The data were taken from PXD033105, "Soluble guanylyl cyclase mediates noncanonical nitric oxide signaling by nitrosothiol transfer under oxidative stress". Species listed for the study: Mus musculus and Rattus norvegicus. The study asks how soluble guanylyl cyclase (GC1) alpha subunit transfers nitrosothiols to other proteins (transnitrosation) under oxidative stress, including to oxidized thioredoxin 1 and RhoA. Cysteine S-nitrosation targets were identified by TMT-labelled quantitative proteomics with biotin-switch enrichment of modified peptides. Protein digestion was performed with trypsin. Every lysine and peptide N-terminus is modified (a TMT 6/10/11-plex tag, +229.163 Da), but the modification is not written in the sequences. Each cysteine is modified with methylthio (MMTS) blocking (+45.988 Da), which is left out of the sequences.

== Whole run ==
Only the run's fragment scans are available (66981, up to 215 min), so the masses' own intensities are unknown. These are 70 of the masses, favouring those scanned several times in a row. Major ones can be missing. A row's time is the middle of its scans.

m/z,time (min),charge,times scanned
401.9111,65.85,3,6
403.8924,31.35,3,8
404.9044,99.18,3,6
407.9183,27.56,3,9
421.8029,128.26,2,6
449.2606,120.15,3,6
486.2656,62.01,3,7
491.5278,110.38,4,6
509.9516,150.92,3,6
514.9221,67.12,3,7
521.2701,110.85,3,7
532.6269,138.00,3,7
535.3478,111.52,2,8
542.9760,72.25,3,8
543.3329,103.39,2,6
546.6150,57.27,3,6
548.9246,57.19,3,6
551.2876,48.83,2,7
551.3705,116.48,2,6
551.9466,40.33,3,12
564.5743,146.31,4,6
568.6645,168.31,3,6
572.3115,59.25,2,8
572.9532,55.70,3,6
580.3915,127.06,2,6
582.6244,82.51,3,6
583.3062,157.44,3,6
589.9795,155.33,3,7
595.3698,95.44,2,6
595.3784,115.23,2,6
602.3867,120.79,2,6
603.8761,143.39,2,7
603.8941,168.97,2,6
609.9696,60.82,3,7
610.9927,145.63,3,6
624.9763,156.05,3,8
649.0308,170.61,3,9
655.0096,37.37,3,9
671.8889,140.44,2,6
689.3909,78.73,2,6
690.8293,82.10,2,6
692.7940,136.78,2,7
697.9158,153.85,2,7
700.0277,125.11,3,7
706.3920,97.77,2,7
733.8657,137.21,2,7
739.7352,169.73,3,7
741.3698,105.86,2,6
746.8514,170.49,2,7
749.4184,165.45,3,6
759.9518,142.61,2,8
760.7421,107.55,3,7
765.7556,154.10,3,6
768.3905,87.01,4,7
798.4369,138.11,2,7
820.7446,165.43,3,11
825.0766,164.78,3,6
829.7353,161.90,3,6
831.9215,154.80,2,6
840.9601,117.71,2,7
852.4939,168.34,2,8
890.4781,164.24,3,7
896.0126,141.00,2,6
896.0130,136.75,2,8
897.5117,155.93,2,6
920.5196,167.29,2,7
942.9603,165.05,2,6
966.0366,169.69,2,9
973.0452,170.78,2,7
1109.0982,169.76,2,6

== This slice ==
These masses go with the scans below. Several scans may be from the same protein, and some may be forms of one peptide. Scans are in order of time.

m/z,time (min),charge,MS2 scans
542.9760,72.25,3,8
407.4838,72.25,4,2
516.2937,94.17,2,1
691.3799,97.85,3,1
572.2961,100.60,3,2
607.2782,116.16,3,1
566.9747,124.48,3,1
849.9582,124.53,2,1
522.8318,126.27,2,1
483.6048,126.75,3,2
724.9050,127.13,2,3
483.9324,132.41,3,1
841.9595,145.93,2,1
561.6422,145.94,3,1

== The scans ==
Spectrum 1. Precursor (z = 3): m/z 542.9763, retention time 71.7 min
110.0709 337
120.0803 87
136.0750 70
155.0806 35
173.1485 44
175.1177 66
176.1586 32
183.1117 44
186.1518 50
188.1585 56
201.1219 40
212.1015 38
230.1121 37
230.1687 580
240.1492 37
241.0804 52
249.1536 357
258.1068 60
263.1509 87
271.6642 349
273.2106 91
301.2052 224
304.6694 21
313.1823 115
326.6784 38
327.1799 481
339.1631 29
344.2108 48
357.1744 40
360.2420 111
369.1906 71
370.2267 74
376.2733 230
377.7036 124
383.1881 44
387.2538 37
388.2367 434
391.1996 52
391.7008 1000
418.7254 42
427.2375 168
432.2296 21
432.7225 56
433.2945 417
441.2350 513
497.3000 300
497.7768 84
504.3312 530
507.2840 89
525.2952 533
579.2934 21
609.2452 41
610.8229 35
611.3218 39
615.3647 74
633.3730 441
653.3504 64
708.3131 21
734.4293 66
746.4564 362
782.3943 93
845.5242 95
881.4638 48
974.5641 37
Proposed peptide: ASHQEVLEAGK, 0.99
Assignments:
immonium H 110.07
internal QE-CO 230.11
cleaved tag 230.17
internal QE 258.11
b3^2+ 263.15
a1 273.21
b1 301.21
b4^2+ 327.18
internal QEV-H2O 339.16
internal QEV 357.17
a2 360.24
b2-H2O 370.23
y1 376.27
b5-NH3^2+ 383.19
b2 388.24
b5^2+ 391.70
b6-H2O^2+ 432.23
b6-NH3^2+ 432.72
y2 433.29
b6^2+ 441.24
a3 497.30
b7^2+ 497.78
y3 504.33
b3-H2O 507.28
b3 525.30
y4-H2O 615.36
y4 633.37
b4 653.35
y5 746.46
b5 782.39
y6 845.52
b6 881.46
y7 974.56

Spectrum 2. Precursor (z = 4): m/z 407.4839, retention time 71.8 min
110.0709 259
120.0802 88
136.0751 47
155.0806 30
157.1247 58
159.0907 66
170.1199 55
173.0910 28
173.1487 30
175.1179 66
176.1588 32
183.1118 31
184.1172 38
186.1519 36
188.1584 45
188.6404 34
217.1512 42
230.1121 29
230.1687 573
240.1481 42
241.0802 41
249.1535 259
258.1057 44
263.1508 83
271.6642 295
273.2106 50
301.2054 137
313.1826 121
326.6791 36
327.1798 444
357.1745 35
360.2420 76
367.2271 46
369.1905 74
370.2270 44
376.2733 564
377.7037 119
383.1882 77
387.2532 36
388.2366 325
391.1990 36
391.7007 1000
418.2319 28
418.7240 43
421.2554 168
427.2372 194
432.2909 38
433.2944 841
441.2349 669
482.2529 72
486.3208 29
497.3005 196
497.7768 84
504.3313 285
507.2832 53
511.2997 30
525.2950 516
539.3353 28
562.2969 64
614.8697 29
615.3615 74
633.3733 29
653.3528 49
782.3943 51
The same neutral mass as scan 1, in a different charge state and at about the same time. Recurring here: that scan's b5, b5^2+, b6^2+, b7^2+, y1, y2, y3 and y4.
Proposed peptide: ASHQEVLEAGK, 0.99
Assignments:
immonium H 110.07
y1^2+ 188.64
y2^2+ 217.15
internal QE-CO 230.11
cleaved tag 230.17
internal QE 258.11
b3^2+ 263.15
a1 273.21
b1 301.21
b4^2+ 327.18
internal QEV 357.17
a2 360.24
b2-H2O 370.23
y1 376.27
b5-NH3^2+ 383.19
b2 388.24
b5^2+ 391.70
y2 433.29
b6^2+ 441.23
y3-H2O 486.32
a3 497.30
b7^2+ 497.78
y3 504.33
b3-H2O 507.28
b3 525.30
b8^2+ 562.30
y4-H2O 615.36
y4 633.37
b4 653.35
b5 782.39

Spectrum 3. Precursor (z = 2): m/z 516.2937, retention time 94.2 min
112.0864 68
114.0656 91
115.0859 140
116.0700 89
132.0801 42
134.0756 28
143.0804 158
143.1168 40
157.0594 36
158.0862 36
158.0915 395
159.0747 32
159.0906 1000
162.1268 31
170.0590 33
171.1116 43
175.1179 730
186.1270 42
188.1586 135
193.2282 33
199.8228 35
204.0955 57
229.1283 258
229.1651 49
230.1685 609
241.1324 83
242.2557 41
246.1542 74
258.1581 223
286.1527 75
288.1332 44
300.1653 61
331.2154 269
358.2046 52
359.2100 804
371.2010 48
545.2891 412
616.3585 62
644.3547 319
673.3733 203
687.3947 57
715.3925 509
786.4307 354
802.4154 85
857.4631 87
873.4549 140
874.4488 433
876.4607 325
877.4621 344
Proposed peptide: EWVAAAR, 0.98
Assignments:
immonium R-NH3 112.09
internal AA-CO 115.09
internal AA 143.08
internal VA-CO 143.12
y1-NH3 158.09
immonium W 159.09
internal VA 171.11
y1 175.12
y2-NH3 229.13
cleaved tag 230.17
y2 246.15
internal WV-CO 258.16
internal WV 286.15
y3-NH3 300.17
a1 331.22
b1 359.21
y4-NH3 371.20
b2 545.29
a3 616.36
b3 644.35
y6 673.37
a4 687.39
b4 715.39
b5 786.43
b6 857.46

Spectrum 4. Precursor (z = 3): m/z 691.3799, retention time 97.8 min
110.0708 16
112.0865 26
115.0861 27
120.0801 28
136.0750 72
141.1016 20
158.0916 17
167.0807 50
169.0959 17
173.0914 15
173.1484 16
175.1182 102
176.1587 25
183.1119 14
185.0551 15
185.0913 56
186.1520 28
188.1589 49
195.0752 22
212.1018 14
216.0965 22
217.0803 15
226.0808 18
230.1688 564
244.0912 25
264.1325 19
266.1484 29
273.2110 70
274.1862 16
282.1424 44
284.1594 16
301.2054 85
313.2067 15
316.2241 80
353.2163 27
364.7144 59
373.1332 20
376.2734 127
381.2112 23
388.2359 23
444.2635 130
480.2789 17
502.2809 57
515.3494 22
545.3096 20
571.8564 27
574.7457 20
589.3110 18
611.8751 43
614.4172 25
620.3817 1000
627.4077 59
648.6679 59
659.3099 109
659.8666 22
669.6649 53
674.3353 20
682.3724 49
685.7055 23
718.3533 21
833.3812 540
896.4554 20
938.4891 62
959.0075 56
Proposed peptide: ASNSEDPPSVVEVRK, 0.99
Assignments:
immonium R-NH3 112.09
internal PS-H2O 167.08
internal PS 185.09
internal SE 217.08
cleaved tag 230.17
internal PPS-H2O 264.13
internal PSV-H2O 266.15
a1 273.21
internal PPS 282.14
internal PSV 284.16
b1 301.21
y3^2+ 316.22
y1 376.27
internal PPSV 381.21
b2 388.24
internal PPSVV 480.28
b3 502.28
y2-NH3 515.35
y8^2+ 571.86
b4 589.31
y3-NH3 614.42
y9^2+ 620.38
precursor-NH3^3+ 685.71
b5 718.35
b6 833.38

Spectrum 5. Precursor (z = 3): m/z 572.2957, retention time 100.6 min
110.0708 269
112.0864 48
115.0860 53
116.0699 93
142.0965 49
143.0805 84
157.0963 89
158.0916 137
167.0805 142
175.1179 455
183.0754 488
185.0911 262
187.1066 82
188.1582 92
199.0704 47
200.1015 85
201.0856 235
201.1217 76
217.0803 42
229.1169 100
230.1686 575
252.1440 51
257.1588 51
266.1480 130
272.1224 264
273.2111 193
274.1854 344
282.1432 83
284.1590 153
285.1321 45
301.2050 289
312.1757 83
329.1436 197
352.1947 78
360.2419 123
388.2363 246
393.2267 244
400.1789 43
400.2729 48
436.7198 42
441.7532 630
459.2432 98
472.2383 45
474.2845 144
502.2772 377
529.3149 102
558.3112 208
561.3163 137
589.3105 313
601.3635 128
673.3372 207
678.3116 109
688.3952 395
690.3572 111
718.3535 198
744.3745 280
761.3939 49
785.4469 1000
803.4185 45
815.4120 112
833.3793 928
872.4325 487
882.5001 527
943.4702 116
Compared with scan 4, this peptide measures about 357.25 Da lighter. Shared peaks include that scan's b1, b2, b3, b4, b5 and b6. Shifted by that mass, divided by the ion's charge: that scan's y8^2+ to 393.23 (y7^2+ here), y9^2+ to 441.75 (y8^2+ here).
Proposed peptide: ASNSEDPPSVVEVR, 0.99
Assignments:
immonium R-NH3 112.09
internal PS-CO 157.10
y1-NH3 158.09
internal PS-H2O 167.08
y1 175.12
internal PS 185.09
internal SV 187.11
internal SE-H2O 199.07
internal VE-CO 201.12
internal SE 217.08
internal VE 229.12
cleaved tag 230.17
y2-NH3 257.16
internal PSV-H2O 266.15
a1 273.21
y2 274.19
internal PPS 282.14
internal PSV 284.16
b1 301.21
a2 360.24
b2 388.24
y7^2+ 393.23
y8^2+ 441.75
a3 474.28
b3 502.28
a4 561.32
b4 589.31
y5 601.36
y6 688.40
a5 690.36
b5 718.35
y7 785.45
b6 833.38
y8 882.50

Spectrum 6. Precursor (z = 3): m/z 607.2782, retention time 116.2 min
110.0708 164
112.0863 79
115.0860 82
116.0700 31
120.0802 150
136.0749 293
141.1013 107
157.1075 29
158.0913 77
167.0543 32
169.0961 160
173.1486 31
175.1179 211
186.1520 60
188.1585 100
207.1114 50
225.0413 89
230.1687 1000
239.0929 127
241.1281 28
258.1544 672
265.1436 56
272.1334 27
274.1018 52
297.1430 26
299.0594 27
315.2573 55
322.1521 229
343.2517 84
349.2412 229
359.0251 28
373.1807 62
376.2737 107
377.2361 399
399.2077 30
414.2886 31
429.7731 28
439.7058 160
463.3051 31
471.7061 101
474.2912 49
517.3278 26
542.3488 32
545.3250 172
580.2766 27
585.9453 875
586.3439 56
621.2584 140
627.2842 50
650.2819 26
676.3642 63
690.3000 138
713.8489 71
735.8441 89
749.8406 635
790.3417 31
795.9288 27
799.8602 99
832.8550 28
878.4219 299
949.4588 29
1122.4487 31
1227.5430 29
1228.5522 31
Proposed peptide: FPAMSDAYDRDM(ox)R, 0.99
Assignments:
immonium R-NH3 112.09
immonium F 120.08
immonium Y 136.07
y1-H2O 157.11
y1-NH3 158.09
y1 175.12
cleaved tag 230.17
y2-CH4SO 258.15
y4-CH4SO^2+ 265.14
internal SDA 274.10
y4^2+ 297.14
y2 322.15
a1 349.24
y3-CH4SO 373.18
b1 377.24
y7-CH4SO^2+ 439.71
y7^2+ 471.71
b2 474.29
a3 517.33
b3 545.33
precursor-CH4SO^3+ 585.95
b4 676.36
y5-H2O 690.30
b11^2+ 749.84
b6 878.42
b7 949.46
b9 1227.54
b9 isotope 1228.55

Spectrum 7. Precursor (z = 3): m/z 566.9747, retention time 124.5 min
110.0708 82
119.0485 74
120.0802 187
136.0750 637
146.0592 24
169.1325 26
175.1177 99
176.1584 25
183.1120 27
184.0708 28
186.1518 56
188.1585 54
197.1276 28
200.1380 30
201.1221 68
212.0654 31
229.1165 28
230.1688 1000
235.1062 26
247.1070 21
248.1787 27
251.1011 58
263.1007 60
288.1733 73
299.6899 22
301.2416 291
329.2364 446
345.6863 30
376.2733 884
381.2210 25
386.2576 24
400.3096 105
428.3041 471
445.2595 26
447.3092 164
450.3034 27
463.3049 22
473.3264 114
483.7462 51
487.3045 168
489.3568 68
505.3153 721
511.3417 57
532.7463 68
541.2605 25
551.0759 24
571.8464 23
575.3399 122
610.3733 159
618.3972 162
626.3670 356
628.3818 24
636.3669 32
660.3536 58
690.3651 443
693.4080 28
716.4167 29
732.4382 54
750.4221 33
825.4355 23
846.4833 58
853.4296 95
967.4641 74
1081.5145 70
Proposed peptide: VVM(ox)DYNNLEK, 0.99
Assignments:
immonium Y 136.08
cleaved tag 230.17
a1 301.24
b1 329.24
y1 376.27
a2 400.31
b2 428.30
y2-H2O 487.30
y2 505.32
b3-CH4SO 511.34
b3 575.34
y3 618.40
b4-CH4SO 626.37
b4 690.37
y4 732.44
a5 825.44
y5 846.48
b5 853.43
b6 967.46
b7 1081.51

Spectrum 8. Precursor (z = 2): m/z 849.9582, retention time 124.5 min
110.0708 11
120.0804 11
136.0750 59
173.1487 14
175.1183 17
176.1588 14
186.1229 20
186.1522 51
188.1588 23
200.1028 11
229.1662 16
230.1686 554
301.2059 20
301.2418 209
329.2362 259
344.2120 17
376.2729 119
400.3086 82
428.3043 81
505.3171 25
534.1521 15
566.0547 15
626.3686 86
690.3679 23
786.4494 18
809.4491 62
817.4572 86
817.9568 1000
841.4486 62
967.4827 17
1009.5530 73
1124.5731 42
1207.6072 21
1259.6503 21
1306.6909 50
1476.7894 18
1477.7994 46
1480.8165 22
Same neutral mass as scan 7, in a different charge state and at about the same time. Recurring here: scan 7's b1, b2, b4, b6, y1 and y2.
Proposed peptide: VVM(ox)DYNNLEK, 0.99
Assignments:
immonium Y 136.08
cleaved tag 230.17
a1 301.24
b1 329.24
y1 376.27
a2 400.31
b2 428.30
y2 505.32
b4-CH4SO 626.37
b4 690.37
precursor-CH4SO^2+ 817.96
precursor-NH3^2+ 841.45
b6 967.48
y6 1009.55
y7 1124.57
y8-CH4SO 1207.61
b9-CH4SO 1259.65

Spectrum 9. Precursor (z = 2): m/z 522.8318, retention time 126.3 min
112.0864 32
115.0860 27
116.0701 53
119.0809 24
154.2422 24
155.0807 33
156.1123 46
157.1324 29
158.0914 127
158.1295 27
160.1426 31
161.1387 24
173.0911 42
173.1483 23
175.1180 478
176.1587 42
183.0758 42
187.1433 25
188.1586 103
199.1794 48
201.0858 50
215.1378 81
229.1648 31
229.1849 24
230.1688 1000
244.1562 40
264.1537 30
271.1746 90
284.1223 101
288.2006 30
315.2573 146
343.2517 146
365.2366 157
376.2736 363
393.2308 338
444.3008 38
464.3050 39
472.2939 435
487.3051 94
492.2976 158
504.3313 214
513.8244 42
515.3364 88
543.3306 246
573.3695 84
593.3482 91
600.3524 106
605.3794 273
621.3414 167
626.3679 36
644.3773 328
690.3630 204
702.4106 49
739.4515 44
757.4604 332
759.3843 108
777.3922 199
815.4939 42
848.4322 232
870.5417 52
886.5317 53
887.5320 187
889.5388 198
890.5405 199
Proposed peptide: LEATLIR, 0.75
Assignments:
immonium R-NH3 112.09
y1-NH3 158.09
y1 175.12
cleaved tag 230.17
y2-NH3 271.17
y2 288.20
a1 315.26
b1 343.25
a2 444.30
b2 472.29
precursor-H2O^2+ 513.82
a3 515.34
b3 543.33
y5 573.37
b4-H2O 626.37
b4 644.38
y6 702.41
b5-H2O 739.45
b5 757.46
b6 870.54

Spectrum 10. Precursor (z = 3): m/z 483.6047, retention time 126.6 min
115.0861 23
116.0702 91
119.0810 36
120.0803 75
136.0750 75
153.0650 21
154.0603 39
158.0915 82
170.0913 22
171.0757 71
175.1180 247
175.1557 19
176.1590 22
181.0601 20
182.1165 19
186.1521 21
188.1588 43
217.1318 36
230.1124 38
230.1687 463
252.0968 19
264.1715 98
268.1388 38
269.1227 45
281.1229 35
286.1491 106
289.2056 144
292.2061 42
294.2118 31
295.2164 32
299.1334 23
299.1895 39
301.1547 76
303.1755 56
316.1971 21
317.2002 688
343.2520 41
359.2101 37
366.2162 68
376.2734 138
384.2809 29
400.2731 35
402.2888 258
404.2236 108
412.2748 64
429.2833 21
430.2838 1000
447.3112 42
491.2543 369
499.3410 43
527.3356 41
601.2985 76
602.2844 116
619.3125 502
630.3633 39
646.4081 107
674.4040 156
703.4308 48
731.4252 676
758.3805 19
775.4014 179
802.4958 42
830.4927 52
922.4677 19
Proposed peptide: SLPFGVQSTQR, 0.99
Assignments:
immonium F 120.08
y1-NH3 158.09
y1 175.12
internal TQ 230.11
cleaved tag 230.17
y2-NH3 286.15
a1 289.21
y5-H2O^2+ 301.15
y2 303.18
b1 317.20
a2 402.29
y3 404.22
b2-H2O 412.27
b2 430.28
y4 491.25
a3 499.34
b3 527.34
y5-H2O 601.30
y5-NH3 602.28
y5 619.31
a4 646.41
b4 674.40
a5 703.43
b5 731.43
y7-NH3 758.38
y7 775.40
a6 802.50
b6 830.49
y8 922.47

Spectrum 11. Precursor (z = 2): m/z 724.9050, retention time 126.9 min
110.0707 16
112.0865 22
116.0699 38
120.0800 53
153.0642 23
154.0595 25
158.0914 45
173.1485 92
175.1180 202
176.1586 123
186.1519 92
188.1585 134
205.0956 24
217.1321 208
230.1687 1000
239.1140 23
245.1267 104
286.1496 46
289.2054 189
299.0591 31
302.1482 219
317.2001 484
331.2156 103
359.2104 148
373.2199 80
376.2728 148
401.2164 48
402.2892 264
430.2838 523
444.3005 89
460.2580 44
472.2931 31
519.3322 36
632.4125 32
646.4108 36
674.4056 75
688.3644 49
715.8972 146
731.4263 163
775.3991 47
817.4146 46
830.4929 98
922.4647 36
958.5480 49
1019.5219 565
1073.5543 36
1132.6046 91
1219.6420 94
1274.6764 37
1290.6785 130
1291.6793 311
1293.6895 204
The same neutral mass as scan 10, in a different charge state and at about the same time. Recurring here: scan 10's b1, b2, b4, b5, b6, y1, y7 and y8.
Proposed peptide: SLPFGVQSTQR, 0.99
Assignments:
immonium R-NH3 112.09
immonium F 120.08
y1-NH3 158.09
y1 175.12
internal FG 205.10
internal PF-CO 217.13
cleaved tag 230.17
internal PF 245.13
y2-NH3 286.15
a1 289.21
internal PFG 302.15
b1 317.20
internal PFGV 401.22
a2 402.29
b2 430.28
a4 646.41
b4 674.41
precursor-H2O^2+ 715.90
b5 731.43
y7 775.40
b6 830.49
y8 922.46
b7 958.55
y9 1019.52
y10 1132.60
b10 1274.68

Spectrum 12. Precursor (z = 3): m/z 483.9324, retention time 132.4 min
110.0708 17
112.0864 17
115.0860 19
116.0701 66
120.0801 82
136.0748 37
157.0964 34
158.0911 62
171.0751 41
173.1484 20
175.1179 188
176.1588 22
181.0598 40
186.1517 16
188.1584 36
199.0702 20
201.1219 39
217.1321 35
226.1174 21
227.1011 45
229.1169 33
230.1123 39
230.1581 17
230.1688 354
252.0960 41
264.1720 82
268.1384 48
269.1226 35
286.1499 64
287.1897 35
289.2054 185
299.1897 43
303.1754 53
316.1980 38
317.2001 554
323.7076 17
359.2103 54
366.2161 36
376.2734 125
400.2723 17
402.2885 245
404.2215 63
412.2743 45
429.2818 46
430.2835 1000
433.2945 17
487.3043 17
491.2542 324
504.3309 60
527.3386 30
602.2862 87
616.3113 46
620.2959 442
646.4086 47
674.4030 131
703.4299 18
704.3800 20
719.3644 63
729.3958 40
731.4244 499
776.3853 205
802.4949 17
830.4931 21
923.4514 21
Against scan 11, the neutral mass is about 0.98 Da heavier. Shared peaks include scan 11's b1, b2, b4, b5, b6 and y1. Shifted by that mass: scan 11's y7 to 776.39, y8 to 923.45.
Proposed peptide: SLPFGVQ(deam)STQR, 0.99
Assignments:
immonium R-NH3 112.09
immonium F 120.08
internal GV 157.10
y1-NH3 158.09
y1 175.12
internal VQ(deam)-CO 201.12
internal VQ(deam) 229.12
internal TQ 230.11
cleaved tag 230.17
y2-NH3 286.15
a1 289.21
y2 303.18
b1 317.20
a2 402.29
y3 404.22
b2-H2O 412.27
b2 430.28
y4 491.25
b3 527.34
y5-H2O 602.29
y5 620.30
a4 646.41
b4 674.40
a5 703.43
y6 719.36
b5 731.42
y7 776.39
a6 802.49
b6 830.49
y8 923.45

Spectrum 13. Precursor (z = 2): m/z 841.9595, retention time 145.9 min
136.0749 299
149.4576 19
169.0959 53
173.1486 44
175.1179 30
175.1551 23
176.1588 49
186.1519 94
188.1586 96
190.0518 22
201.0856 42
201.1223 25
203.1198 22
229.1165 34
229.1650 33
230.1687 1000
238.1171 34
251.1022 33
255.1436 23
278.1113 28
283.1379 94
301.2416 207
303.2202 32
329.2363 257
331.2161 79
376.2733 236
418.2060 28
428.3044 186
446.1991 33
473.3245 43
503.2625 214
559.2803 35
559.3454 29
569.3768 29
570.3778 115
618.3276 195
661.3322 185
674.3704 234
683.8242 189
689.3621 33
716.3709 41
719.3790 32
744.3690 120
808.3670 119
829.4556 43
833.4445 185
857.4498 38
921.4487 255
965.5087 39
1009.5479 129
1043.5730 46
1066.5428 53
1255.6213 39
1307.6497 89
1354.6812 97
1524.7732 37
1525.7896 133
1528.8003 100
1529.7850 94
Compared with scan 8, this peptide measures about 16.00 Da lighter. Shared peaks include that scan's b1, b2, y1 and y6. Shifted by that mass: scan 8's b4 to 674.37.
Proposed peptide: VVMDYNNLEK, 0.99
Assignments:
immonium Y 136.07
cleaved tag 230.17
a1 301.24
b1 329.24
y1 376.27
b2 428.30
b3 559.35
b4 674.37
y5-NH3 829.46
precursor-NH3^2+ 833.44
y6 1009.55
y8 1255.62
b9 1307.65
y9 1354.68

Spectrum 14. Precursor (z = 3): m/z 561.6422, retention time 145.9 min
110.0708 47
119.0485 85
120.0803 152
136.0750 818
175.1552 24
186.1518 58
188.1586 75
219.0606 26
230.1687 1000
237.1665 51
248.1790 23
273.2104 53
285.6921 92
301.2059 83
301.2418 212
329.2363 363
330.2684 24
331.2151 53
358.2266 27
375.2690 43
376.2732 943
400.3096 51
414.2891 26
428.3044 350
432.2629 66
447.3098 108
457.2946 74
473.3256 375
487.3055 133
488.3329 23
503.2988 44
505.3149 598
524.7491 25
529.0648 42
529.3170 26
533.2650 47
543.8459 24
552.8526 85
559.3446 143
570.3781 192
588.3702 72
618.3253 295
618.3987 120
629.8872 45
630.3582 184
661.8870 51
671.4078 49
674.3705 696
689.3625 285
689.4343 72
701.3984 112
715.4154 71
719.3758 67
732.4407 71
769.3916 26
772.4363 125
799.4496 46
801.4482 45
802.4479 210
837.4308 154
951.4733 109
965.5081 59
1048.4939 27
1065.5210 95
Same neutral mass as scan 13, at another charge and at about the same time. Shared peaks include that scan's b1, b2, b3, b4 and y1.
Proposed peptide: VVMDYNNLEK, 0.99
Assignments:
immonium Y 136.08
cleaved tag 230.17
a1 301.24
b1 329.24
y1 376.27
a2 400.31
b2 428.30
y2-H2O 487.31
y2 505.31
b3 559.34
y3 618.40
b4 674.37
y4-NH3 715.42
y4 732.44
b5 837.43
b6 951.47
b7-NH3 1048.49
b7 1065.52

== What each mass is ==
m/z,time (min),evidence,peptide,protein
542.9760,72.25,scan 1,ASHQEVLEAGK,Pnp
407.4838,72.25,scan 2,ASHQEVLEAGK,Pnp
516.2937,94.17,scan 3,EWVAAAR,Dpp7
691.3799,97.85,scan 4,ASNSEDPPSVVEVRK,Dpp7
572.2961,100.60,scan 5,ASNSEDPPSVVEVR,Dpp7
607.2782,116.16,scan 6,FPAMSDAYDRDM(ox)R,Pnp
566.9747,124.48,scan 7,VVM(ox)DYNNLEK,Pnp
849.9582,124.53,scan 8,VVM(ox)DYNNLEK,Pnp
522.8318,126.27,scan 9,LEATLIR (uncertain),"Dpp7, if the peptide is right"
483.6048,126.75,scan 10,SLPFGVQSTQR,Dpp7
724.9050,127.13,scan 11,SLPFGVQSTQR,Dpp7
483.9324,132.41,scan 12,SLPFGVQ(deam)STQR,Dpp7
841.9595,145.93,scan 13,VVMDYNNLEK,Pnp
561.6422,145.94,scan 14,VVMDYNNLEK,Pnp

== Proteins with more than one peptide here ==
- Scans 1, 2, 6, 7, 8, 13 and 14: 3 peptides of Purine nucleoside phosphorylase (Pnp, P85973, Rattus norvegicus). These scans cover residues 159-171 and 245-265 of its 289 residues.
- Scans 3, 4, 5, 10, 11 and 12: 4 peptides of Dipeptidyl peptidase 2 (Dpp7, Q9EPB1, Rattus norvegicus). These scans cover residues 123-133, 459-473 and 481-487 of its 500 residues. Scan 9 may belong here too.